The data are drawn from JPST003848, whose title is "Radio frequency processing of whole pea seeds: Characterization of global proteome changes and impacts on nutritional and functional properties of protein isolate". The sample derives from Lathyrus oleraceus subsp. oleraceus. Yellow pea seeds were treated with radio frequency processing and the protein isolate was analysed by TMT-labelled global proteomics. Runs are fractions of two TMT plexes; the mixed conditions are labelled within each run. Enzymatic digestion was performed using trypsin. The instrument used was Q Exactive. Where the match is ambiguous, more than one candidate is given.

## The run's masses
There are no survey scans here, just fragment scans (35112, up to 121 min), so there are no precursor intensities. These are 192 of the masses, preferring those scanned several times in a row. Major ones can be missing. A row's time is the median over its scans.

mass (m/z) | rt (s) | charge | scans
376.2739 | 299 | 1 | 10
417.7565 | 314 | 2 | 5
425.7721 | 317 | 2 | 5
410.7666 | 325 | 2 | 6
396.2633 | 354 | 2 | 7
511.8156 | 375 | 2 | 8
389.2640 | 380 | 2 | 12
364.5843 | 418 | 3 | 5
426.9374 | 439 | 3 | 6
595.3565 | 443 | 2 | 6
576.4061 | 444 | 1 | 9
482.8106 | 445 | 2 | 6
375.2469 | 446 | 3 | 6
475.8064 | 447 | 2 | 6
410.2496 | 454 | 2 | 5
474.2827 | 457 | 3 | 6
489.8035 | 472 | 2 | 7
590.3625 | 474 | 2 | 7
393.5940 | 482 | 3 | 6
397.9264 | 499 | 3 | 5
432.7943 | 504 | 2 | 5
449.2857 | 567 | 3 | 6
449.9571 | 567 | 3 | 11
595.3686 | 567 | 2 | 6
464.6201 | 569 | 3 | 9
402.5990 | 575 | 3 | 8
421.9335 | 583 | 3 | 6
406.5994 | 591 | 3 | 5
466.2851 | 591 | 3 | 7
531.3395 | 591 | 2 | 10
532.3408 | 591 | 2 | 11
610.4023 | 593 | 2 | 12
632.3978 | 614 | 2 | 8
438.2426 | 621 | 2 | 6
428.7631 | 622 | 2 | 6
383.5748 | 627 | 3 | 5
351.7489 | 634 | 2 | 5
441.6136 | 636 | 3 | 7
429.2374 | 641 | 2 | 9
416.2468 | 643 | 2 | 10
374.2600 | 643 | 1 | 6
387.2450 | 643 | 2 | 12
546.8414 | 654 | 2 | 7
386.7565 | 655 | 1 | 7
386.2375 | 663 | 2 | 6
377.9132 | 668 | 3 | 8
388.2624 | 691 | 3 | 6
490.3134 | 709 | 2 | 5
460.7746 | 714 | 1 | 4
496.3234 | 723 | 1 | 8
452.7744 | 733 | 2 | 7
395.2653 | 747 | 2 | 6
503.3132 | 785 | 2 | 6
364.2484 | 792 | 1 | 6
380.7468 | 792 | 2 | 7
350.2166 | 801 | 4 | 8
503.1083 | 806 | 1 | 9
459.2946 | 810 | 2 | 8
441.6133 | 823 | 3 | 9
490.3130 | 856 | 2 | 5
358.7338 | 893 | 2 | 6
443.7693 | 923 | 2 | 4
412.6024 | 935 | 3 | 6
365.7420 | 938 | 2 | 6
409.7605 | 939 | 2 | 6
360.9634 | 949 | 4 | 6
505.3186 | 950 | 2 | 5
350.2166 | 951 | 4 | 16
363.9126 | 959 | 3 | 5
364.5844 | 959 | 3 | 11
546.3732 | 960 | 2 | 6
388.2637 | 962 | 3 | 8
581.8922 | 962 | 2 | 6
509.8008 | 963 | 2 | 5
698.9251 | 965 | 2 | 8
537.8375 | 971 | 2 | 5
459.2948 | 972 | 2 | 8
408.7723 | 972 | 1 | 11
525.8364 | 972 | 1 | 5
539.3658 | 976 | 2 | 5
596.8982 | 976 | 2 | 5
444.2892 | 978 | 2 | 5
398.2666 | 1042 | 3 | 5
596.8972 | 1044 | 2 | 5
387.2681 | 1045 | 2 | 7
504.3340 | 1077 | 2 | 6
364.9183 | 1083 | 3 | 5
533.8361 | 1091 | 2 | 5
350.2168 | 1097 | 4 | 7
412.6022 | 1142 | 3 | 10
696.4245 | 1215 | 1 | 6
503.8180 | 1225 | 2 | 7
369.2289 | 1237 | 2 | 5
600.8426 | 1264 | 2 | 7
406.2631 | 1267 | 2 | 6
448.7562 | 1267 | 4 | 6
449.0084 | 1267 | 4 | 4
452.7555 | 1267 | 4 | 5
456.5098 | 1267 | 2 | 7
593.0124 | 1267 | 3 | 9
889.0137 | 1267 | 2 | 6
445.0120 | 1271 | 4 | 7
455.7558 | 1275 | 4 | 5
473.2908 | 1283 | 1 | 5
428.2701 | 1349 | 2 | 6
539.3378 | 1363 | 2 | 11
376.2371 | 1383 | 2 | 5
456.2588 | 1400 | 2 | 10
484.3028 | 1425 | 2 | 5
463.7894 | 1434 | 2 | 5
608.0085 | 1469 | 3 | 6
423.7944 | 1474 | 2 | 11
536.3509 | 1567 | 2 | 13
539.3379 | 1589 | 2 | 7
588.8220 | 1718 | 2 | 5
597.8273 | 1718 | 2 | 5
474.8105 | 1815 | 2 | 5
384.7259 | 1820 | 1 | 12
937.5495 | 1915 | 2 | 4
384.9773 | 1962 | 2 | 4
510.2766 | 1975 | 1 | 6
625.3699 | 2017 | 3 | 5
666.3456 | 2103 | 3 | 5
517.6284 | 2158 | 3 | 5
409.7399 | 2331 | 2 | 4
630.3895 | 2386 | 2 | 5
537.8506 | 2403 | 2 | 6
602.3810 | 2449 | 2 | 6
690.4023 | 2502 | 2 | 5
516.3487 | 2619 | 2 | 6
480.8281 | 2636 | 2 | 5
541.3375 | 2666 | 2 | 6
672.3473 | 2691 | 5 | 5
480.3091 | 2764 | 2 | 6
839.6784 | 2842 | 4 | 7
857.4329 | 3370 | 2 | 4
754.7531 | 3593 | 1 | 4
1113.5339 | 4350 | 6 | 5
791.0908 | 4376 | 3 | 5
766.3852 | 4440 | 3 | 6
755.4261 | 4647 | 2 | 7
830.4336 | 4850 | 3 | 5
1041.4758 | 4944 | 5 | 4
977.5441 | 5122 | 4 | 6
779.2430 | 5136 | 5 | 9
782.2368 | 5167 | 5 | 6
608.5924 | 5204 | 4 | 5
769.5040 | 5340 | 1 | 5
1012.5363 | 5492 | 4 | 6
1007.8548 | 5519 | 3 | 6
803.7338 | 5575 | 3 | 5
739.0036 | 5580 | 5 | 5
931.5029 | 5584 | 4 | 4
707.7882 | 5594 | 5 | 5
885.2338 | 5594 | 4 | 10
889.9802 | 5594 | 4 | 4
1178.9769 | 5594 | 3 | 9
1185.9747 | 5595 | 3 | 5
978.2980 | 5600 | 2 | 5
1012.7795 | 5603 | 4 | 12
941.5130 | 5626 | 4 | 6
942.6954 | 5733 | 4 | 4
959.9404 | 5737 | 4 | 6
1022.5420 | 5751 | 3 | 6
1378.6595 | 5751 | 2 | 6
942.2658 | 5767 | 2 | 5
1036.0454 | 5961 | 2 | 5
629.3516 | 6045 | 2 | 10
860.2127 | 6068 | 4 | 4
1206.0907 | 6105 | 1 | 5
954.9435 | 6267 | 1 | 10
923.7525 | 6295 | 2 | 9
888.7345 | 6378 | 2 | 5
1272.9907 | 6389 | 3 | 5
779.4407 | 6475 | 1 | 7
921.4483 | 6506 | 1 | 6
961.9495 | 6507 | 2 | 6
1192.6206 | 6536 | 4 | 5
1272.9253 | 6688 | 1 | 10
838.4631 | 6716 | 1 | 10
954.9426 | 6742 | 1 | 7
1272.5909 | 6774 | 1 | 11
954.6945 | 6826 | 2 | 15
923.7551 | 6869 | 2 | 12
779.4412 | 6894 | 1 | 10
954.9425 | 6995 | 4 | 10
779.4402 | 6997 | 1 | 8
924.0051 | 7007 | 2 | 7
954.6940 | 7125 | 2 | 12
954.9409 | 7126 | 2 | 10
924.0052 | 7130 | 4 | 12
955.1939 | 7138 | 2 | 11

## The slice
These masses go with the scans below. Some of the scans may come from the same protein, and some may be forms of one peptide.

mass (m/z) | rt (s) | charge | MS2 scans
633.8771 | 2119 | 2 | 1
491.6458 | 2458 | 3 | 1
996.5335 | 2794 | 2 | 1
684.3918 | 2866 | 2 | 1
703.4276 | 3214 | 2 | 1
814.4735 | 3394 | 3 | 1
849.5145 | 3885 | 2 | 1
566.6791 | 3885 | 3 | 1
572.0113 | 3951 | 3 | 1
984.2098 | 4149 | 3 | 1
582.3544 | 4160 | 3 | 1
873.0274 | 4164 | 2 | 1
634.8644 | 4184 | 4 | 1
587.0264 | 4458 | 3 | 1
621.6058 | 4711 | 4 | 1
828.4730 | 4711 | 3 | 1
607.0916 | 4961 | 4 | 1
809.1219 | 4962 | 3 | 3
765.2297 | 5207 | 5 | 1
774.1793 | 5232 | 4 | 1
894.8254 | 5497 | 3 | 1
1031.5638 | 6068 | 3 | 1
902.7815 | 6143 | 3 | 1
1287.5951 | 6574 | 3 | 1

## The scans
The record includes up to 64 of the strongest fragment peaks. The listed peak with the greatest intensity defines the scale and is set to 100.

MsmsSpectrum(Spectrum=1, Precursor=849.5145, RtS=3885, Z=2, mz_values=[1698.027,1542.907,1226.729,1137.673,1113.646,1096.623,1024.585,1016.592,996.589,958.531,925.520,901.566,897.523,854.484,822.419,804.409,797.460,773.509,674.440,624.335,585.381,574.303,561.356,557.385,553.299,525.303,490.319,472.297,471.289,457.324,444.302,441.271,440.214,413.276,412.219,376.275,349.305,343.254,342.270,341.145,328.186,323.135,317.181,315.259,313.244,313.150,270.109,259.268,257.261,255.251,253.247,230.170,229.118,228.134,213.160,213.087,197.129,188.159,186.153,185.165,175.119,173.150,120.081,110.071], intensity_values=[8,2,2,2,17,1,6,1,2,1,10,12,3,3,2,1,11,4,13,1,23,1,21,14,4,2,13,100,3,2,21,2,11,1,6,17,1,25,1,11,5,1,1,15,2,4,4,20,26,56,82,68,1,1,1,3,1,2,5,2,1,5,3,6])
Explained peaks:
  376.275 y1 +K[TMT6plex]
  490.319 y2 +N
  561.356 y3 +A
  674.440 y4 +I
  773.509 y5 +V
  901.566 y7 +GA
  1016.592 y8 +D
  1113.646 y9 +P
  1226.729 y10 +I
  343.254 b1 +[TMT6plex]-L
  472.297 b2 +E
  585.381 b3 +I
  797.460 b5 +PD
  854.484 b6 +G
  925.520 b7 +A
  1024.585 b8 +V
  1137.673 b9 +I
  1096.623 y9-NH3
  315.259 a1
  444.302 a2
  557.385 a3
  897.523 a7
  996.589 a8
  1698.027 parent
  185.165 int. VI-CO
  213.087 int. PD
  213.160 int. VI
  228.134 int. GAV
  270.109 int. PDG
  341.145 int. PDGA
  440.214 int. PDGAV
  553.299 int. PDGAVI
  230.170 whole tag
Putative peptide: [TMT6plex]-LEIPDGAVIANK[TMT6plex]
Match confidence: near certain

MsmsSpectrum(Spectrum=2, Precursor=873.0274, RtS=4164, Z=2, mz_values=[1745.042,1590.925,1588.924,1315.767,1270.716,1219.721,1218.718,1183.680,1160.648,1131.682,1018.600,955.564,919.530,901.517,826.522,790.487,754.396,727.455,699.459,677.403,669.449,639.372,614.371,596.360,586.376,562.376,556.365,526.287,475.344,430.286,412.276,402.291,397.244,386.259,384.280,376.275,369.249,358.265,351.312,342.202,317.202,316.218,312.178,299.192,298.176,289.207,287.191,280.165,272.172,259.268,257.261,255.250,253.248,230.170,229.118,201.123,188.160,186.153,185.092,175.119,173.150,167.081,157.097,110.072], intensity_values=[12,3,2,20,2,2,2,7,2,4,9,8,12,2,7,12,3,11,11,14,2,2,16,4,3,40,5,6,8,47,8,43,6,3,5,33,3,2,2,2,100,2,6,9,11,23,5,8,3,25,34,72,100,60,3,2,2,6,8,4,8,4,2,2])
Explained peaks:
  376.275 y1 +K[TMT6plex]
  475.344 y2 +V
  562.376 y3 +S
  677.403 y4 +D
  790.487 y5 +L
  919.530 y6 +E
  1018.600 y7 +V
  1131.682 y8 +I
  1218.718 y9 +S
  1315.767 y10 +P
  317.202 b1 +[TMT6plex]-S
  430.286 b2 +I
  614.371 b4 +PS
  727.455 b5 +I
  826.522 b6 +V
  955.564 b7 +E
  1183.680 b9 +LD
  1270.716 b10 +S
  358.265 y1-H2O
  901.517 y6-H2O
  412.276 b2-H2O
  596.360 b4-H2O
  289.207 a1
  402.291 a2
  586.376 a4
  699.459 a5
  1745.042 parent
  157.097 int. PS-CO
  167.081 int. PS-H2O
  185.092 int. PS
  201.123 int. SI
  229.118 int. VE
  280.165 int. IPS-H2O
  298.176 int. IPS
  342.202 int. IVE
  397.244 int. PSIV
  526.287 int. PSIVE
  639.372 int. PSIVEL
  230.170 whole tag
  1219.721 y9 13C
Putative peptide: [TMT6plex]-SIPSIVELDSVK[TMT6plex]
Match confidence: near certain

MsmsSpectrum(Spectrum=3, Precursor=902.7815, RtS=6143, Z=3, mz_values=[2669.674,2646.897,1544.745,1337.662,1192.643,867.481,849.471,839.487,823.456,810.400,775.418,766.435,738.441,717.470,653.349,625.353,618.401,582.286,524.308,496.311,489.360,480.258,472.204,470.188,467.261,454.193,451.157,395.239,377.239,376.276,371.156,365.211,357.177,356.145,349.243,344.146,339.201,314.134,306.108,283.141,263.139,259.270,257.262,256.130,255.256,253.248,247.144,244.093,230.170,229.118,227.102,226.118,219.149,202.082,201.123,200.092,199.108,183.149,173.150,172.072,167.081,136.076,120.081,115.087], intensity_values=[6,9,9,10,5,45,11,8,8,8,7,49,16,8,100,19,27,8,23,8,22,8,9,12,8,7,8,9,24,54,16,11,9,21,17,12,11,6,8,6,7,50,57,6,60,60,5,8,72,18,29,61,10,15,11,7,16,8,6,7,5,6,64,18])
Explained peaks: none made
Putative peptide: unknown

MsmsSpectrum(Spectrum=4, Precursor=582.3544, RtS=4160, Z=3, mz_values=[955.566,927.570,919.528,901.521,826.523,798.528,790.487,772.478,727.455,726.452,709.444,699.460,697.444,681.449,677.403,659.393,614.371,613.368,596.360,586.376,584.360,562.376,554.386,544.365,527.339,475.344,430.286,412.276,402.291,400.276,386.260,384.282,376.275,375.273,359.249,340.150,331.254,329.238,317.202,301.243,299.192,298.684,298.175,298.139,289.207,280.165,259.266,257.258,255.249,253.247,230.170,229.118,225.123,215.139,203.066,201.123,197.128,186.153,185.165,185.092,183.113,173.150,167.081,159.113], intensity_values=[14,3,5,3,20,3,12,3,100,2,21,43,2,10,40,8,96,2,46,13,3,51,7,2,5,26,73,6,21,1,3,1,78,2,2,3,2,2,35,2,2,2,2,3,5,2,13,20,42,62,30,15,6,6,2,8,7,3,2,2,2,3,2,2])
Same neutral mass as scan 2, in a different charge state and at about the same time. Shared peaks include scan 2's b6, b7, y1, y2, y3, y4, y5 and y6.
Explained peaks:
  376.275 y1 +K[TMT6plex]
  475.344 y2 +V
  562.376 y3 +S
  677.403 y4 +D
  790.487 y5 +L
  919.528 y6 +E
  317.202 b1 +[TMT6plex]-S
  430.286 b2 +I
  527.339 b3 +P
  614.371 b4 +S
  727.455 b5 +I
  826.523 b6 +V
  955.566 b7 +E
  359.249 y1-NH3
  544.365 y3-H2O
  659.393 y4-H2O
  772.478 y5-H2O
  901.521 y6-H2O
  412.276 b2-H2O
  596.360 b4-H2O
  709.444 b5-H2O
  289.207 a1
  402.291 a2
  586.376 a4
  699.460 a5
  798.528 a6
  927.570 a7
  167.081 int. PS-H2O
  183.113 int. SI-H2O
  185.092 int. PS
  201.123 int. SI
  203.066 int. DS
  229.118 int. VE
  280.165 int. IPS-H2O
  298.175 int. IPS
  230.170 whole tag
Putative peptide: [TMT6plex]-SIPSIVELDSVK[TMT6plex]
Match confidence: near certain

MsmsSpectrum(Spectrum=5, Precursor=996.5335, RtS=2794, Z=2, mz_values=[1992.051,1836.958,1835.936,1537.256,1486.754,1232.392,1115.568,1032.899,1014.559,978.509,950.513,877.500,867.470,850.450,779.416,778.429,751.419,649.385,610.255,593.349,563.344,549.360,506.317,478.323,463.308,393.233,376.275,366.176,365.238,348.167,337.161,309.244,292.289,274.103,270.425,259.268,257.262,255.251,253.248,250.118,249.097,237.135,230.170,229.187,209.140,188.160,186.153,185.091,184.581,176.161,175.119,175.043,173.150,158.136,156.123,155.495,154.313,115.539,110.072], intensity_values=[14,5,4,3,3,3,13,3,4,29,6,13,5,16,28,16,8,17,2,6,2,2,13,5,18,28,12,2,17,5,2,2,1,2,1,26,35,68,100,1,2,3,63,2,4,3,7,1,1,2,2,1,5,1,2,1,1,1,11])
Explained peaks:
  376.275 y1 +K[TMT6plex]
  463.308 y2 +S
  649.385 y3 +W
  778.429 y4 +E
  877.500 y5 +V
  1014.559 y6 +H
  1486.754 y11
  393.233 b1 +[TMT6plex]-Y
  506.317 b2 +L
  593.349 b3 +S
  779.416 b5 +GE
  850.450 b6 +A
  978.509 b7 +Q
  1115.568 b8 +H
  365.238 a1
  478.323 a2
  751.419 a5
  950.513 a7
  1992.051 parent
  274.103 int. SGE
  337.161 int. AQH
  348.167 int. HVE-H2O
  366.176 int. HVE
  110.072 immonium H
  230.170 whole tag
Putative peptide: [TMT6plex]-YLSGEAQHVEWSK[TMT6plex]
Match confidence: near certain

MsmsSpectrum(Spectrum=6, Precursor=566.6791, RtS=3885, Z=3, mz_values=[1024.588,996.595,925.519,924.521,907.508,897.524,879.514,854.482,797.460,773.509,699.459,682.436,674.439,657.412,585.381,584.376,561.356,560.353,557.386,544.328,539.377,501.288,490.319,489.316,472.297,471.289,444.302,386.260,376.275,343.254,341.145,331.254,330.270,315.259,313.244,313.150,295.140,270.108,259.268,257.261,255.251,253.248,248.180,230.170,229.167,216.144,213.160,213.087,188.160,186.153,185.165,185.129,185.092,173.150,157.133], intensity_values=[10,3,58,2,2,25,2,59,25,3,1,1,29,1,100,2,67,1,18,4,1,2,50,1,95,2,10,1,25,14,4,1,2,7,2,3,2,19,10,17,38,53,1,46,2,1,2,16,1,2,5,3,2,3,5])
Same neutral mass as scan 1, in a different charge state and at about the same time. The peaks in common include scan 1's b6, b7, b8, y1, y2, y3, y4 and y5.
Explained peaks:
  376.275 y1 +K[TMT6plex]
  490.319 y2 +N
  561.356 y3 +A
  674.439 y4 +I
  773.509 y5 +V
  343.254 b1 +[TMT6plex]-L
  472.297 b2 +E
  585.381 b3 +I
  682.436 b4 +P
  797.460 b5 +D
  854.482 b6 +G
  925.519 b7 +A
  1024.588 b8 +V
  544.328 y3-NH3
  657.412 y4-NH3
  907.508 b7-H2O
  315.259 a1
  444.302 a2
  557.386 a3
  897.524 a7
  996.595 a8
  157.133 int. IA-CO
  185.092 int. PD-CO
  185.129 int. IA
  185.165 int. VI-CO
  213.087 int. PD
  213.160 int. VI
  270.108 int. PDG
  341.145 int. PDGA
  230.170 whole tag
Putative peptide: [TMT6plex]-LEIPDGAVIANK[TMT6plex]
Match confidence: near certain

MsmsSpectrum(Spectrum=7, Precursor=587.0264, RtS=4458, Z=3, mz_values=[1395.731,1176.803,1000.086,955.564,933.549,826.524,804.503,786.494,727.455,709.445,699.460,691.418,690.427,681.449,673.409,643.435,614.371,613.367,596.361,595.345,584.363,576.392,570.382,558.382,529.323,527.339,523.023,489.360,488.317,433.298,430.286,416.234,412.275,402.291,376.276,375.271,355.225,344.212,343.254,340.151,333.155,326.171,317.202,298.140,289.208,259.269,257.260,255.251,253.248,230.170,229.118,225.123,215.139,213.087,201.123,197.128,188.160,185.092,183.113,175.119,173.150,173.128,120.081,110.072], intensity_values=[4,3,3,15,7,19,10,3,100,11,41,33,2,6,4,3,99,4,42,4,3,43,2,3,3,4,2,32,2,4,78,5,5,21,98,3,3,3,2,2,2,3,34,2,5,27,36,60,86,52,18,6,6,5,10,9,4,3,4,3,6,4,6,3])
Explained peaks:
  376.276 y1 +K[TMT6plex]
  489.360 y2 +L
  576.392 y3 +S
  691.418 y4 +D
  804.503 y5 +L
  933.549 y6 +E
  317.202 b1 +[TMT6plex]-S
  430.286 b2 +I
  527.339 b3 +P
  614.371 b4 +S
  727.455 b5 +I
  826.524 b6 +V
  955.564 b7 +E
  558.382 y3-H2O
  673.409 y4-H2O
  786.494 y5-H2O
  412.275 b2-H2O
  596.361 b4-H2O
  709.445 b5-H2O
  289.208 a1
  402.291 a2
  699.460 a5
  173.128 int. SI-CO
  183.113 int. SI-H2O
  185.092 int. PS
  201.123 int. SI
  229.118 int. VE
  230.170 whole tag
Putative peptide: [TMT6plex]-SIPSIVELDSLK[TMT6plex]
Match confidence: near certain

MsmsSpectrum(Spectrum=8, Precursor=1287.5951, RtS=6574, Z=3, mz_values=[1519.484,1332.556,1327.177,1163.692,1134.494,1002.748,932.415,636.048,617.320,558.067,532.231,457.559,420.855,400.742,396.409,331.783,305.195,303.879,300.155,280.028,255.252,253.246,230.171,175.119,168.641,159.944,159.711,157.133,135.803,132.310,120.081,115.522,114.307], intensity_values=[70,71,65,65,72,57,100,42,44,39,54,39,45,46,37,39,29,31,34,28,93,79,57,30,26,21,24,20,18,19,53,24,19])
Explained peaks:
  175.119 y1 +R
  617.320 b4
  932.415 b7 +DEA
  1134.494 b9 +MA
  300.155 int. ALD
  120.081 immonium F
  230.171 whole tag
Putative peptide: [+229.1629]-QSGDDEAMALDETFC[+45.9877]TALEYGLPPTGGWGLGIDR
Match confidence: toss-up

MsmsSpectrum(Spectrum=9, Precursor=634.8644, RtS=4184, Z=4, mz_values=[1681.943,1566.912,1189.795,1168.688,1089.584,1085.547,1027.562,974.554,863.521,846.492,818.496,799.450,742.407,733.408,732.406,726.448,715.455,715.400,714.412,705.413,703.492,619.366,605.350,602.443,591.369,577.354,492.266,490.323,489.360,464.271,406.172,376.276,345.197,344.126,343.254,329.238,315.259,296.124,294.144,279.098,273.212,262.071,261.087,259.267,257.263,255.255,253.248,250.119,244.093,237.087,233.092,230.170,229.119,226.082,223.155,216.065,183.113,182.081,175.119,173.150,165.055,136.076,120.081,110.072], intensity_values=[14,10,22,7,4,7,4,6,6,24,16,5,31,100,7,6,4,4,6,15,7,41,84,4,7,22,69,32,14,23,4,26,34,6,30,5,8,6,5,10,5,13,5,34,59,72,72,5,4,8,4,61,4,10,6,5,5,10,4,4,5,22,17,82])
Explained peaks:
  376.276 y1 +K[TMT6plex]
  489.360 y2 +L
  602.443 y3 +I
  703.492 y4 +T
  1189.795 y6 +K[TMT6plex]E
  726.448 y8++ +FD
  1566.912 y9 +D
  1681.943 y10 +D
  345.197 b1 +[TMT6plex]-D
  492.266 b2 +F
  605.350 b3 +I
  742.407 b4 +H
  1085.547 b7 +IDD
  464.271 a2
  577.354 a3
  714.412 a4
  110.072 immonium H
  120.081 immonium F
  230.170 whole tag
Putative peptide: [TMT6plex]-DFIHIDDFDK[TMT6plex]ETILK[TMT6plex]
Match confidence: near certain

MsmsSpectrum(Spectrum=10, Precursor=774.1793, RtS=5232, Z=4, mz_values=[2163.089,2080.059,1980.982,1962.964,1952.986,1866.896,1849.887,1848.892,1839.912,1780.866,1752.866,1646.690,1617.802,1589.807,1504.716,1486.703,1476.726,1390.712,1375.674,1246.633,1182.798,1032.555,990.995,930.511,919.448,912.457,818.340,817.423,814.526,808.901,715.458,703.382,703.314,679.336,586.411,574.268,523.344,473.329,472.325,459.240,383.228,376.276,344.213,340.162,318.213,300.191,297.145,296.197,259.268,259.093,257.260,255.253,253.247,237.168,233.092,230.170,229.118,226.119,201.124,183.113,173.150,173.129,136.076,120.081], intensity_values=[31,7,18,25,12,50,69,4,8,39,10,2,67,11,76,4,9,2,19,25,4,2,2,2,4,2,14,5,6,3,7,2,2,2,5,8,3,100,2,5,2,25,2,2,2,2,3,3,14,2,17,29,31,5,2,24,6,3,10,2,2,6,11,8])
Explained peaks:
  376.276 y1 +K[TMT6plex]
  473.329 y2 +P
  237.168 y2++
  586.411 y3 +I
  715.458 y4 +E
  814.526 y5 +V
  344.213 b1 +[TMT6plex]-N
  459.240 b2 +D
  574.268 b3 +D
  703.314 b4 +E
  818.340 b5 +D
  1246.633 b7 +AK[TMT6plex]
  1375.674 b8 +E
  1504.716 b9 +E
  1617.802 b10 +L
  1780.866 b11 +Y
  1980.982 b13 +SL
  990.995 b13++
  2080.059 b14 +V
  679.336 b8-H2O++
  1486.703 b9-H2O
  1849.887 b12-H2O
  1962.964 b13-H2O
  2163.089 b15-H2O
  1476.726 a9
  1589.807 a10
  1752.866 a11
  1952.986 a13
  173.129 int. SL-CO
  183.113 int. SL-H2O
  201.124 int. SL
  229.118 int. VE
  259.093 int. EE
  300.191 int. SLV
  136.076 immonium Y
  230.170 whole tag
Putative peptide: [TMT6plex]-NDDEDAK[TMT6plex]EELYSLVTVVEIPK[TMT6plex]
Match confidence: near certain

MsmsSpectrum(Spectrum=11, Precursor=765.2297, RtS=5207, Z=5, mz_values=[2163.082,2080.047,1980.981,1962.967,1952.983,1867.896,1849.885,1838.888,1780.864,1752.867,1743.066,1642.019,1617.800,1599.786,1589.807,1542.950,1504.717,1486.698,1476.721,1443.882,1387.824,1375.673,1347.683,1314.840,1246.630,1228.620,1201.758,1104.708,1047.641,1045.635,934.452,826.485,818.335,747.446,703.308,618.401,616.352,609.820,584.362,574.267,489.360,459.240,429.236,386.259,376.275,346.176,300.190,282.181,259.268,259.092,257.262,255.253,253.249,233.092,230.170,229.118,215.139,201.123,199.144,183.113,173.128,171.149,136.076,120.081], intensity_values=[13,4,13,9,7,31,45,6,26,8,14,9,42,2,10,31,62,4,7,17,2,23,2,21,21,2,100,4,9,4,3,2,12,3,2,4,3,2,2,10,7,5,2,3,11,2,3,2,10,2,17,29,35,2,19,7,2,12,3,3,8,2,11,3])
Against scan 10, the neutral mass is about 728.42 Da heavier. Recurring here: scan 10's b7, b8, b9, b10, b11, b13, b14 and y1. Shifted by that mass: scan 10's y2 to 1201.758 (y6 here), y3 to 1314.840 (y7 here), y4 to 1443.882 (y8 here), y5 to 1542.950 (y9 here).
Explained peaks:
  376.275 y1 +K[TMT6plex]
  489.360 y2 +L
  618.401 y3 +E
  747.446 y4 +E
  1104.708 y5 +K[TMT6plex]
  1201.758 y6 +P
  1314.840 y7 +I
  1443.882 y8 +E
  1542.950 y9 +V
  1642.019 y10 +V
  1743.066 y11 +T
  459.240 b2 +[TMT6plex]-ND
  574.267 b3 +D
  703.308 b4 +E
  818.335 b5 +D
  1246.630 b7 +AK[TMT6plex]
  1375.673 b8 +E
  1504.717 b9 +E
  1617.800 b10 +L
  1780.864 b11 +Y
  1867.896 b12 +S
  934.452 b12++
  1980.981 b13 +L
  2080.047 b14 +V
  1228.620 b7-H2O
  1486.698 b9-H2O
  1599.786 b10-H2O
  1849.885 b12-H2O
  1962.967 b13-H2O
  2163.082 b15-H2O
  1347.683 a8
  1476.721 a9
  1589.807 a10
  1752.867 a11
  1952.983 a13
  171.149 int. VV-CO
  173.128 int. SL-CO
  183.113 int. SL-H2O
  199.144 int. VV
  201.123 int. SL
  229.118 int. VE
  259.092 int. EE
  282.181 int. SLV-H2O
  300.190 int. SLV
  429.236 int. TVVE
  584.362 int. PK[TMT6plex]E
  616.352 int. K[TMT6plex]EE
  826.485 int. PK[TMT6plex]EEL
  136.076 immonium Y
  230.170 whole tag
Putative peptide: [TMT6plex]-NDDEDAK[TMT6plex]EELYSLVTVVEIPK[TMT6plex]EELK[TMT6plex]
Match confidence: near certain

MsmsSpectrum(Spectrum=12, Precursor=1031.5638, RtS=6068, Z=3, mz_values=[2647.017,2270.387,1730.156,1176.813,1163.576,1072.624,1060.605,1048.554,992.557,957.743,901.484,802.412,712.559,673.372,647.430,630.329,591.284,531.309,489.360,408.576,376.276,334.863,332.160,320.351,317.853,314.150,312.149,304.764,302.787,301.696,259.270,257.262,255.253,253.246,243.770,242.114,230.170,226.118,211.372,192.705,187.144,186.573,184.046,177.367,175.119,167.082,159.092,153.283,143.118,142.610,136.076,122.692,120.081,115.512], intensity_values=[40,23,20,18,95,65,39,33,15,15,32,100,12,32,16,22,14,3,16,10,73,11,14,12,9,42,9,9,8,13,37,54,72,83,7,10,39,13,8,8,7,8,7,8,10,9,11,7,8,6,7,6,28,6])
Explained peaks:
  376.276 y1 +K[TMT6plex]
  489.360 y2 +I
  647.430 y4 +SA
  1072.624 y9
  673.372 b4
  802.412 b5 +E
  901.484 b6 +V
  1048.554 b7 +F
  1163.576 b8 +D
  226.118 int. PGA
  314.150 int. PFS-H2O
  332.160 int. PFS
  120.081 immonium F
  230.170 whole tag
Putative peptide: [TMT6plex]-NTEVEVFDPFSILGLEPGAAESAIK[TMT6plex] with an M+1 precursor
Match confidence: very likely

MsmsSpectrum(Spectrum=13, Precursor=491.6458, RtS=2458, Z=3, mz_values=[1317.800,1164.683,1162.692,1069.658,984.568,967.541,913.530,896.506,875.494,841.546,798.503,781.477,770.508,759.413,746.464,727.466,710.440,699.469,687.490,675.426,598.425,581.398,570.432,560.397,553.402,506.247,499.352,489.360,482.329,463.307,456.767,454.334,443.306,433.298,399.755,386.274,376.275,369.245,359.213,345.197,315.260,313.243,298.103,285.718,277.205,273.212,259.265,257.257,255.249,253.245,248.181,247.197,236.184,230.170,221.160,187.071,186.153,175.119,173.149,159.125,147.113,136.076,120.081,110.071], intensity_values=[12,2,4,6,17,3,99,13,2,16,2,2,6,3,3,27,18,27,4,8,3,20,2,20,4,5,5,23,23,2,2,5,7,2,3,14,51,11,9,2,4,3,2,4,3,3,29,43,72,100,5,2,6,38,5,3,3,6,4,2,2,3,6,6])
Explained peaks:
  376.275 y1 +K[TMT6plex]
  489.360 y2 +L
  560.397 y3 +A
  675.426 y4 +D
  746.464 y5 +A
  386.274 b1 +[TMT6plex]-R
  499.352 b2 +L
  598.425 b3 +V
  727.466 b4 +E
  798.503 b5 +A
  399.755 b5++
  913.530 b6 +D
  984.568 b7 +A
  482.329 b2-NH3
  581.398 b3-NH3
  710.440 b4-NH3
  781.477 b5-NH3
  896.506 b6-NH3
  967.541 b7-NH3
  570.432 a3
  699.469 a4
  770.508 a5
  187.071 int. AD
  230.170 whole tag
Putative peptide: [TMT6plex]-RLVEADALK[TMT6plex]
Match confidence: near certain

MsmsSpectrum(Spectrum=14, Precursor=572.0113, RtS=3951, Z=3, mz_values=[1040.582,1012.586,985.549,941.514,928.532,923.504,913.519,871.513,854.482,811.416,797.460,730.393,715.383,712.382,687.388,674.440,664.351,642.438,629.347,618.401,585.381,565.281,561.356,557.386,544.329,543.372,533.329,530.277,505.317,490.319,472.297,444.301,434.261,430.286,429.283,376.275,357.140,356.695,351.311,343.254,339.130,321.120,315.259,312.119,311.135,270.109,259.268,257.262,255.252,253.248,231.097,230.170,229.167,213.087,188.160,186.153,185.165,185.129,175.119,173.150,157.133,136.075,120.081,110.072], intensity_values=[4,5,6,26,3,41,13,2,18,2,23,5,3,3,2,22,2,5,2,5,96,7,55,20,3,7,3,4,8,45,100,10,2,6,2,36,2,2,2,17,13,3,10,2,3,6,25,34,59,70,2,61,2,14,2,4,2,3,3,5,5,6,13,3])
Explained peaks:
  376.275 y1 +K[TMT6plex]
  490.319 y2 +N
  561.356 y3 +A
  674.440 y4 +L
  343.254 b1 +[TMT6plex]-L
  472.297 b2 +E
  585.381 b3 +I
  797.460 b5 +PD
  854.482 b6 +G
  941.514 b7 +S
  1040.582 b8 +V
  544.329 y3-NH3
  923.504 b7-H2O
  315.259 a1
  444.301 a2
  557.386 a3
  913.519 a7
  1012.586 a8
  157.133 int. LA-CO
  185.129 int. LA
  213.087 int. PD
  270.109 int. PDG
  357.140 int. PDGS
  230.170 whole tag
Putative peptide: [TMT6plex]-LEIPDGSVLANK[TMT6plex]
Match confidence: near certain

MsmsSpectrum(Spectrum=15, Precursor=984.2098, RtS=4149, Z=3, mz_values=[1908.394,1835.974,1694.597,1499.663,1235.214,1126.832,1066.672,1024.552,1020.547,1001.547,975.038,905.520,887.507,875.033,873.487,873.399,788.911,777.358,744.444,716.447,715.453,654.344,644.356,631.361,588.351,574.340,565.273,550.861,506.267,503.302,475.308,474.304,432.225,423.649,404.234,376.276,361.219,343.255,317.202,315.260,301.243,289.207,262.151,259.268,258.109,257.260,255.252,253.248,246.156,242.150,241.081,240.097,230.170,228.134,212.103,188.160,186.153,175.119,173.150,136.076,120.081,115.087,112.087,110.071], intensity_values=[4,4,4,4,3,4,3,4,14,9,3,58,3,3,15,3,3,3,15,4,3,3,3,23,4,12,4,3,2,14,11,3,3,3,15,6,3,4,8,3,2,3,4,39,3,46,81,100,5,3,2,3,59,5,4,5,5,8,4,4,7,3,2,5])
Explained peaks:
  175.119 y1 +R
  262.151 y2 +S
  361.219 y3 +V
  474.304 y4 +L
  588.351 y5 +N
  905.520 y8 +GFI
  1835.974 y14
  975.038 y15++ +I
  317.202 b1 +[TMT6plex]-S
  404.234 b2 +S
  503.302 b3 +V
  574.340 b4 +A
  631.361 b5 +G
  744.444 b6 +L
  873.487 b7 +E
  1001.547 b8 +Q
  887.507 y8-H2O
  289.207 a1
  475.308 a3
  716.447 a6
  228.134 int. VAG
  242.150 int. AGL
  432.225 int. NGFI
  112.087 immonium R-NH3
  120.081 immonium F
  230.170 whole tag
Putative peptide: [TMT6plex]-SSVAGLEQISENEK[TMT6plex]NGFINLVSR with an M+1 precursor
Match confidence: toss-up
Competing matches: [TMT6plex]-SSVAGLEQISENEK[TMT6plex]N[Deamidated]GFINLVSR [toss-up]
Either deamidation, or the instrument picked a heavier isotope.

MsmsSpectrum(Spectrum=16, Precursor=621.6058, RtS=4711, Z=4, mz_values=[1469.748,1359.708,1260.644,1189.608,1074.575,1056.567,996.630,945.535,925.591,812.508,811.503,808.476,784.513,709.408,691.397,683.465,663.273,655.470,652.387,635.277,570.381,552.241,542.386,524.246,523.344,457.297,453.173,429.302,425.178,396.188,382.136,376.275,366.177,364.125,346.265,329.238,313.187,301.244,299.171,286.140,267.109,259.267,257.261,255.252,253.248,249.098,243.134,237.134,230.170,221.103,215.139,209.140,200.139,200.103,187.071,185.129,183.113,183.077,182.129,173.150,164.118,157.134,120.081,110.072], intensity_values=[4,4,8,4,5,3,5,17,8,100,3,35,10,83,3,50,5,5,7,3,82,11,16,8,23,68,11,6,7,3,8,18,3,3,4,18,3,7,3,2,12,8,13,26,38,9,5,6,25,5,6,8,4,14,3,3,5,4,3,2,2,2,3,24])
Explained peaks:
  376.275 y1 +K[TMT6plex]
  523.344 y2 +F
  652.387 y3 +E
  709.408 y4 +G
  808.476 y5 +V
  945.535 y6 +H
  1074.575 y7 +E
  1189.608 y8 +D
  1260.644 y9 +A
  1359.708 y10 +V
  329.238 b1 +[TMT6plex]-V
  457.297 b2 +Q
  570.381 b3 +L
  683.465 b4 +L
  812.508 b5 +E
  925.591 b6 +I
  996.630 b7 +A
  691.397 y4-H2O
  1056.567 y7-H2O
  1469.748 y11-H2O
  301.244 a1
  429.302 a2
  542.386 a3
  655.470 a4
  784.513 a5
  157.134 int. IA-CO
  185.129 int. IA
  187.071 int. AD
  200.103 int. AQ
  209.140 int. HV-CO
  215.139 int. LE-CO
  237.134 int. HV
  243.134 int. LE
  249.098 int. EH-H2O
  267.109 int. EH
  286.140 int. VAD
  299.171 int. AQV
  313.187 int. IAQ
  364.125 int. DEH-H2O
  366.177 int. EHV
  382.136 int. DEH
  453.173 int. ADEH
  110.072 immonium H
  120.081 immonium F
  230.170 whole tag
Putative peptide: [TMT6plex]-VQLLEIAQVADEHVGEFK[TMT6plex]
Match confidence: near certain

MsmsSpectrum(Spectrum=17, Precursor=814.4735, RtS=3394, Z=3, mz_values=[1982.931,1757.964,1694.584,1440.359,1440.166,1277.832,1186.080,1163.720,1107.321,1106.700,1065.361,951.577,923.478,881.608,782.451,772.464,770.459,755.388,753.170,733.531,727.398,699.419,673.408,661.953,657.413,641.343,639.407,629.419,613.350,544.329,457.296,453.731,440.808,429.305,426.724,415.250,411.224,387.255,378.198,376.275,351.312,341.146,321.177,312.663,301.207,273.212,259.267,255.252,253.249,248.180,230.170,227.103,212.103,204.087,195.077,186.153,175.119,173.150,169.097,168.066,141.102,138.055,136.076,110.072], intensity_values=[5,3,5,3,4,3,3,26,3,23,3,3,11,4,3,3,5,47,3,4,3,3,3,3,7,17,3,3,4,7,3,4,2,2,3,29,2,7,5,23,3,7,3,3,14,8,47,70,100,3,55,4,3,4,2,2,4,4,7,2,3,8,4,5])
Explained peaks:
  376.275 y1 +K[TMT6plex]
  733.531 y2 +K[TMT6plex]
  440.808 y3++ +F
  1106.700 y5 +PE
  1163.720 y6 +G
  301.207 b1 +[TMT6plex]-A
  415.250 b2 +N
  641.343 b4 +PE
  755.388 b5 +N
  923.478 b7 +PA
  273.212 a1
  387.255 a2
  613.350 a4
  727.398 a5
  341.146 int. NPE
  411.224 int. PAIE
  230.170 whole tag
Putative peptide: [TMT6plex]-ANPENPAIELGPEFK[TMT6plex]K[TMT6plex]
Match confidence: near certain

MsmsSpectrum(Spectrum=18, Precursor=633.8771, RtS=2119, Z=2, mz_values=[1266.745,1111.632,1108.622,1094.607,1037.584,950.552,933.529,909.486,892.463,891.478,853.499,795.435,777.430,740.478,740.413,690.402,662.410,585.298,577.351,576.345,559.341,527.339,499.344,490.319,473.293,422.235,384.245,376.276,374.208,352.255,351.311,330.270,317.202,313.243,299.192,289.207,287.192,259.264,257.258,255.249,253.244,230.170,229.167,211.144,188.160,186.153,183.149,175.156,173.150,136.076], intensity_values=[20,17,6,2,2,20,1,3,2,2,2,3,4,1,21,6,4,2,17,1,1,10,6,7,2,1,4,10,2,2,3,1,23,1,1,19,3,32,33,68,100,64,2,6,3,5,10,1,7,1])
Explained peaks:
  376.276 y1 +K[TMT6plex]
  490.319 y2 +N
  577.351 y3 +S
  853.499 y5 +YL
  950.552 y6 +P
  317.202 b1 +[TMT6plex]-S
  690.402 b4 +PYL
  777.430 b5 +S
  891.478 b6 +N
  473.293 y2-NH3
  559.341 y3-H2O
  933.529 y6-NH3
  289.207 a1
  662.410 a4
  1266.745 parent
  374.208 int. PYL
  136.076 immonium Y
  230.170 whole tag
Putative peptide: [TMT6plex]-SPYLSNK[TMT6plex]
Match confidence: toss-up
Competing matches: [TMT6plex]-SPLYSNK[TMT6plex] [toss-up]
These differ by one swap of neighbours.

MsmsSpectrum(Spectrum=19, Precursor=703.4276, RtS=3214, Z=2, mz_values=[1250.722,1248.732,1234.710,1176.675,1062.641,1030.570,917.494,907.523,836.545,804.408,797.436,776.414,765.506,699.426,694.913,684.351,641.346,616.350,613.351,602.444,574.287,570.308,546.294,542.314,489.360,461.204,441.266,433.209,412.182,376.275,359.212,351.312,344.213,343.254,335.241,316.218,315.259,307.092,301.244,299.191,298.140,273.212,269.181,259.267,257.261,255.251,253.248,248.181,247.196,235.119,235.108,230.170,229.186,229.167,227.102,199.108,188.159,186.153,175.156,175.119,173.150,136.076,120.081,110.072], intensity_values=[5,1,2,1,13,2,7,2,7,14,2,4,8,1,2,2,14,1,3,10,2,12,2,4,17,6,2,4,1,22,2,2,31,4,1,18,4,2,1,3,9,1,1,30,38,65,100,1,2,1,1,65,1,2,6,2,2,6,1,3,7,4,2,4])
Explained peaks:
  376.275 y1 +K[TMT6plex]
  489.360 y2 +L
  602.444 y3 +I
  765.506 y4 +Y
  836.545 y5 +A
  1062.641 y7 +PE
  344.213 b1 +[TMT6plex]-N
  441.266 b2 +P
  570.308 b3 +E
  641.346 b4 +A
  804.408 b5 +Y
  917.494 b6 +I
  1030.570 b7 +L
  316.218 a1
  542.314 a3
  613.351 a4
  776.414 a5
  694.913 parent-NH3++
  298.140 int. PEA
  461.204 int. PEAY
  574.287 int. PEAYI
  136.076 immonium Y
  230.170 whole tag
Putative peptide: [TMT6plex]-NPEAYILK[TMT6plex]
Match confidence: near certain

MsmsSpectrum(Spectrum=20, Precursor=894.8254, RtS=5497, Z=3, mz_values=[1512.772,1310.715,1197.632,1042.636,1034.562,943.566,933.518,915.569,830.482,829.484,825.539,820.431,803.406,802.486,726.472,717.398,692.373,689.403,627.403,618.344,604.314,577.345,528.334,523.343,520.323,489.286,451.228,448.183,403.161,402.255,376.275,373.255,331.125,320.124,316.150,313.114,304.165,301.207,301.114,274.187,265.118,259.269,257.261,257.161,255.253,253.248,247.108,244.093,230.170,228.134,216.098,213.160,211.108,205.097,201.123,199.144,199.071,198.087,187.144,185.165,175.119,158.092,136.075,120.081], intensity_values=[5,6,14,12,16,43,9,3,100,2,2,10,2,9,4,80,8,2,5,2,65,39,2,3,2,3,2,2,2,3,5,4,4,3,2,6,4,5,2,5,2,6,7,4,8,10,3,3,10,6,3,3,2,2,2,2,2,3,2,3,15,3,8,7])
Explained peaks:
  175.119 y1 +R
  274.187 y2 +V
  373.255 y3 +V
  520.323 y4 +F
  577.345 y5 +G
  692.373 y6 +D
  820.431 y7 +Q
  933.518 y8 +L
  1034.562 y9 +T
  1197.632 y10 +Y
  1310.715 y11 +L
  1512.772 y13 +SD
  301.207 b1 +[TMT6plex]-A
  402.255 b2 +T
  489.286 b3 +S
  604.314 b4 +D
  717.398 b5 +L
  830.482 b6 +L
  943.566 b7 +L
  1042.636 b8 +V
  158.092 y1-NH3
  257.161 y2-NH3
  803.406 y7-NH3
  689.403 a5
  802.486 a6
  915.569 a7
  185.165 int. LV-CO
  198.087 int. QS-H2O
  199.144 int. VV
  205.097 int. GF
  213.160 int. LV
  216.098 int. QS
  228.134 int. VQ
  244.093 int. QD
  247.108 int. YT-H2O
  265.118 int. YT
  301.114 int. QDG
  304.165 int. GFV
  313.114 int. QSD-H2O
  316.150 int. SDL
  320.124 int. DGF
  331.125 int. QSD
  448.183 int. QDGF
  120.081 immonium F
  136.075 immonium Y
  230.170 whole tag
Putative peptide: [TMT6plex]-ATSDLLLVQSDLYTLQDGFVVR
Match confidence: near certain

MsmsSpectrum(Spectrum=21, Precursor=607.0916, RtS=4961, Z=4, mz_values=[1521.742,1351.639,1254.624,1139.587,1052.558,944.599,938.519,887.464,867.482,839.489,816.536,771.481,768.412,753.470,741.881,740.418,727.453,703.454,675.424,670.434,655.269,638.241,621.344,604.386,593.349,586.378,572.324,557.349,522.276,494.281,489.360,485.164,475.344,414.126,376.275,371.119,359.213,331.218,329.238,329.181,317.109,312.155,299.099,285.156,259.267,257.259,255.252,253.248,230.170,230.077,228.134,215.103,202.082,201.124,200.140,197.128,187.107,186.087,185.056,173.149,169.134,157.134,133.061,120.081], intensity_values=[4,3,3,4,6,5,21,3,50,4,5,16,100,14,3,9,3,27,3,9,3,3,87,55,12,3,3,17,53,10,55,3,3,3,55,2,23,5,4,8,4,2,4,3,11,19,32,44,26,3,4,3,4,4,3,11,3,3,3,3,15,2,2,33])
Explained peaks:
  376.275 y1 +K[TMT6plex]
  489.360 y2 +L
  604.386 y3 +D
  703.454 y4 +V
  816.536 y5 +I
  944.599 y7 +GA
  359.213 b1 +[TMT6plex]-E
  522.276 b2 +Y
  621.344 b3 +V
  768.412 b4 +F
  867.482 b5 +V
  938.519 b6 +A
  1052.558 b7 +N
  1139.587 b8 +S
  1254.624 b9 +D
  586.378 y3-H2O
  1351.639 b10-NH3
  1521.742 b12-NH3
  331.218 a1
  494.281 a2
  593.349 a3
  740.418 a4
  839.489 a5
  186.087 int. AN
  187.107 int. VD-CO
  200.140 int. NL-CO
  202.082 int. NS
  215.103 int. VD
  228.134 int. NL
  230.077 int. DN
  285.156 int. VAN
  299.099 int. NSD-H2O
  317.109 int. NSD
  120.081 immonium F
  230.170 whole tag
Putative peptide: [TMT6plex]-EYVFVANSDNLGAIVDLK[TMT6plex]
Match confidence: toss-up
Competing matches: [TMT6plex]-EYVFVANSDNLGALVDLK[TMT6plex] [toss-up]
I/L variants: identical fragment masses.

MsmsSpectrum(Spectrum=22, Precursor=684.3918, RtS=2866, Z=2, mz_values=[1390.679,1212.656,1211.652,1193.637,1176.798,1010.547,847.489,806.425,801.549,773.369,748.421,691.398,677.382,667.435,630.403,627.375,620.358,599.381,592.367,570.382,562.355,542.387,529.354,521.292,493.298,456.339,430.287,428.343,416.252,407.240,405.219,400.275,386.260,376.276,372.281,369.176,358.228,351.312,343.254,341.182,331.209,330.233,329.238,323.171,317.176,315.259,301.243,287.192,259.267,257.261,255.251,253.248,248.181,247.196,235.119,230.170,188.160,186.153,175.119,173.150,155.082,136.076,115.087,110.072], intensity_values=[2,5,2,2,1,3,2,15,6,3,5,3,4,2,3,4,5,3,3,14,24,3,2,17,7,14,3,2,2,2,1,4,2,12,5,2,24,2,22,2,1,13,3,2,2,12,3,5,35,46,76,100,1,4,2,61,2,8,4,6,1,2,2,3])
Explained peaks:
  376.276 y1 +K[TMT6plex]
  562.355 y2 +W
  677.382 y3 +D
  748.421 y4 +A
  847.489 y5 +V
  1010.547 y6 +Y
  358.228 b1 +[TMT6plex]-Q
  521.292 b2 +Y
  620.358 b3 +V
  691.398 b4 +A
  806.425 b5 +D
  330.233 a1
  493.298 a2
  592.367 a3
  136.076 immonium Y
  230.170 whole tag
Putative peptide: [TMT6plex]-QYVADWK[TMT6plex]
Match confidence: near certain

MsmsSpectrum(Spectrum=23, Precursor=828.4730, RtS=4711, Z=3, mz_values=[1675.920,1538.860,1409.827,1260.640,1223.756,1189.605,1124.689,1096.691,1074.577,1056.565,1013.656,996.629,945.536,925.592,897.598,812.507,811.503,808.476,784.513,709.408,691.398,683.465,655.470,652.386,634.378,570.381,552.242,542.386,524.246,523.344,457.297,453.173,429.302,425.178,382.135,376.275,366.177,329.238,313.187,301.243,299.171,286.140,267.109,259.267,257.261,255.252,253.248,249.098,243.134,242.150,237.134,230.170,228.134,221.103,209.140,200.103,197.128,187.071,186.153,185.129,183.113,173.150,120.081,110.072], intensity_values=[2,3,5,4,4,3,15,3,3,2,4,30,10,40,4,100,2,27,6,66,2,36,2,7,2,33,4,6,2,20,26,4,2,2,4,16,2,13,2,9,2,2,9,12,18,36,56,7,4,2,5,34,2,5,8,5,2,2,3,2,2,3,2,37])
Same neutral mass as scan 16, in a different charge state and at about the same time. Shared peaks include that scan's y2, y3, y4, y5, y6, y7, y8 and y9.
Explained peaks:
  376.275 y1 +K[TMT6plex]
  523.344 y2 +F
  652.386 y3 +E
  709.408 y4 +G
  808.476 y5 +V
  945.536 y6 +H
  1074.577 y7 +E
  1189.605 y8 +D
  1260.640 y9 +A
  329.238 b1 +[TMT6plex]-V
  457.297 b2 +Q
  570.381 b3 +L
  683.465 b4 +L
  812.507 b5 +E
  925.592 b6 +I
  996.629 b7 +A
  1124.689 b8 +Q
  1223.756 b9 +V
  1409.827 b11 +AD
  1538.860 b12 +E
  1675.920 b13 +H
  634.378 y3-H2O
  691.398 y4-H2O
  1056.565 y7-H2O
  301.243 a1
  429.302 a2
  542.386 a3
  655.470 a4
  784.513 a5
  897.598 a6
  1096.691 a8
  185.129 int. IA
  187.071 int. AD
  200.103 int. AQ
  209.140 int. HV-CO
  228.134 int. QV
  237.134 int. HV
  242.150 int. QL
  243.134 int. LE
  249.098 int. EH-H2O
  267.109 int. EH
  286.140 int. VAD
  299.171 int. AQV
  313.187 int. IAQ
  366.177 int. EHV
  382.135 int. DEH
  453.173 int. ADEH
  110.072 immonium H
  120.081 immonium F
  230.170 whole tag
Putative peptide: [TMT6plex]-VQLLEIAQVADEHVGEFK[TMT6plex]
Match confidence: near certain

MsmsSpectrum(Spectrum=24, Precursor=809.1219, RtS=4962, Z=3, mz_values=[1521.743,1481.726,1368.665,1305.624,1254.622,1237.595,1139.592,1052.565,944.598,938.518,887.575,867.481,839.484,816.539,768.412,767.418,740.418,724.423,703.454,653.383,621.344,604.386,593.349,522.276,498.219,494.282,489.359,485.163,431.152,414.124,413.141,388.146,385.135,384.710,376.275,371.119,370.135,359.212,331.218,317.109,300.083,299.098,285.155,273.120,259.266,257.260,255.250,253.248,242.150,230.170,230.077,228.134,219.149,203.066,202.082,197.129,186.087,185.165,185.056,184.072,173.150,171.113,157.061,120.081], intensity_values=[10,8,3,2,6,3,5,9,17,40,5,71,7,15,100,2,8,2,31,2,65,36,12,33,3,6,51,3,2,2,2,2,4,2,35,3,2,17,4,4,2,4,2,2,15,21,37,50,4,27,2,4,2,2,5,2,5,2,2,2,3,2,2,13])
Explained peaks:
  376.275 y1 +K[TMT6plex]
  489.359 y2 +L
  604.386 y3 +D
  703.454 y4 +V
  816.539 y5 +I
  887.575 y6 +A
  944.598 y7 +G
  359.212 b1 +[TMT6plex]-E
  522.276 b2 +Y
  621.344 b3 +V
  768.412 b4 +F
  867.481 b5 +V
  938.518 b6 +A
  1052.565 b7 +N
  1139.592 b8 +S
  1254.622 b9 +D
  1368.665 b10 +N
  1237.595 b9-NH3
  1521.743 b12-NH3
  331.218 a1
  494.282 a2
  593.349 a3
  740.418 a4
  839.484 a5
  171.113 int. VA
  184.072 int. NS-H2O
  185.056 int. SD-H2O
  186.087 int. AN
  202.082 int. NS
  203.066 int. SD
  228.134 int. NL
  230.077 int. DN
  242.150 int. LGA
  273.120 int. ANS
  285.155 int. VAN
  299.098 int. NSD-H2O
  317.109 int. NSD
  388.146 int. ANSD
  431.152 int. NSDN
  120.081 immonium F
  230.170 whole tag
Putative peptide: [TMT6plex]-EYVFVANSDNLGAIVDLK[TMT6plex]
Match confidence: toss-up
Competing matches: [TMT6plex]-EYVFVANSDNLGALVDLK[TMT6plex] [toss-up]
I/L variants: identical fragment masses.

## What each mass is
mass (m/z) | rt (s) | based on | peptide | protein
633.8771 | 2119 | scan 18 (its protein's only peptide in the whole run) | [TMT6plex]-SPYLSNK[TMT6plex] (uncertain) | DUF4283 domain-containing protein (A0A9D5AP58), if the peptide is right (rests on one peptide)
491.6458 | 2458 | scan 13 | [TMT6plex]-RLVEADALK[TMT6plex] | UTP--glucose-1-phosphate uridylyltransferase (A0A9D4Y9Y0)
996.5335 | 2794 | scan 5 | [TMT6plex]-YLSGEAQHVEWSK[TMT6plex] | UTP--glucose-1-phosphate uridylyltransferase (A0A9D4Y9Y0)
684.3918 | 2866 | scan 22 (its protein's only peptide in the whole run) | [TMT6plex]-QYVADWK[TMT6plex] | Valine--tRNA ligase, mitochondrial (A0A9D4WEE0) (rests on one peptide)
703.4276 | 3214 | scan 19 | [TMT6plex]-NPEAYILK[TMT6plex] | Lysine--tRNA ligase (A0A9D5GYN3)
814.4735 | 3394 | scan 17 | [TMT6plex]-ANPENPAIELGPEFK[TMT6plex]K[TMT6plex] | UTP--glucose-1-phosphate uridylyltransferase (A0A9D4Y9Y0)
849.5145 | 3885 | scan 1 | [TMT6plex]-LEIPDGAVIANK[TMT6plex] | UTP--glucose-1-phosphate uridylyltransferase (A0A9D4Y9Y0)
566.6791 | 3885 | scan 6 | [TMT6plex]-LEIPDGAVIANK[TMT6plex] | UTP--glucose-1-phosphate uridylyltransferase (A0A9D4Y9Y0)
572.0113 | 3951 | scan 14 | [TMT6plex]-LEIPDGSVLANK[TMT6plex] | a variant or close relative of UTP--glucose-1-phosphate uridylyltransferase (A0A9D4Y9Y0)
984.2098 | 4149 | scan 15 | [TMT6plex]-SSVAGLEQISENEK[TMT6plex]NGFINLVSR with an M+1 precursor (uncertain) | UTP--glucose-1-phosphate uridylyltransferase (A0A9D4Y9Y0)
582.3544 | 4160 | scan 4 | [TMT6plex]-SIPSIVELDSVK[TMT6plex] | UTP--glucose-1-phosphate uridylyltransferase (A0A9D4Y9Y0)
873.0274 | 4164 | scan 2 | [TMT6plex]-SIPSIVELDSVK[TMT6plex] | UTP--glucose-1-phosphate uridylyltransferase (A0A9D4Y9Y0)
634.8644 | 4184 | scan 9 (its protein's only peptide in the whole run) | [TMT6plex]-DFIHIDDFDK[TMT6plex]ETILK[TMT6plex] | ARGF (rests on one peptide)
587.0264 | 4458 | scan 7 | [TMT6plex]-SIPSIVELDSLK[TMT6plex] | a variant or close relative of UTP--glucose-1-phosphate uridylyltransferase (A0A9D4Y9Y0)
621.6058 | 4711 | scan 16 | [TMT6plex]-VQLLEIAQVADEHVGEFK[TMT6plex] | UTP--glucose-1-phosphate uridylyltransferase (A0A9D4Y9Y0)
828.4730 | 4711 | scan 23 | [TMT6plex]-VQLLEIAQVADEHVGEFK[TMT6plex] | UTP--glucose-1-phosphate uridylyltransferase (A0A9D4Y9Y0)
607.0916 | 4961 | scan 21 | [TMT6plex]-EYVFVANSDNLGAIVDLK[TMT6plex] (I or L uncertain) | UTP--glucose-1-phosphate uridylyltransferase (A0A9D4Y9Y0)
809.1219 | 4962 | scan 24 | [TMT6plex]-EYVFVANSDNLGAIVDLK[TMT6plex] (I or L uncertain) | UTP--glucose-1-phosphate uridylyltransferase (A0A9D4Y9Y0)
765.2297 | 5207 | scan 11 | [TMT6plex]-NDDEDAK[TMT6plex]EELYSLVTVVEIPK[TMT6plex]EELK[TMT6plex] | 60S ribosomal protein L31 (A0A9D4ZUL2)
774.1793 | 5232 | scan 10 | [TMT6plex]-NDDEDAK[TMT6plex]EELYSLVTVVEIPK[TMT6plex] | 60S ribosomal protein L31 (A0A9D4ZUL2)
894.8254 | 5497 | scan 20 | [TMT6plex]-ATSDLLLVQSDLYTLQDGFVVR | a variant or close relative of UTP--glucose-1-phosphate uridylyltransferase (A0A9D4Y9Y0)
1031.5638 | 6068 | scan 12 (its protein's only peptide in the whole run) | [TMT6plex]-NTEVEVFDPFSILGLEPGAAESAIK[TMT6plex] with an M+1 precursor | DnaJ protein erdj2a (A0A9D5BL94) (rests on one peptide)
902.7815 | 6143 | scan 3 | not assigned | -
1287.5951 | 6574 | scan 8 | [+229.1629]-QSGDDEAMALDETFC[+45.9877]TALEYGLPPTGGWGLGIDR (uncertain) | Lysine--tRNA ligase (A0A9D5GYN3), if the peptide is right

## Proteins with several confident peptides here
- Scans 1, 2, 4, 5, 6, 7, 13, 14, 15, 16, 17, 20, 21, 23 and 24: 11 peptides of UTP--glucose-1-phosphate uridylyltransferase (KIW84_021447, A0A9D4Y9Y0) or of its close relatives.
- Scans 10 and 11: 2 peptides of 60S ribosomal protein L31 (KIW84_070551, A0A9D4ZUL2). These scans cover residues 139-163 of its 174 residues.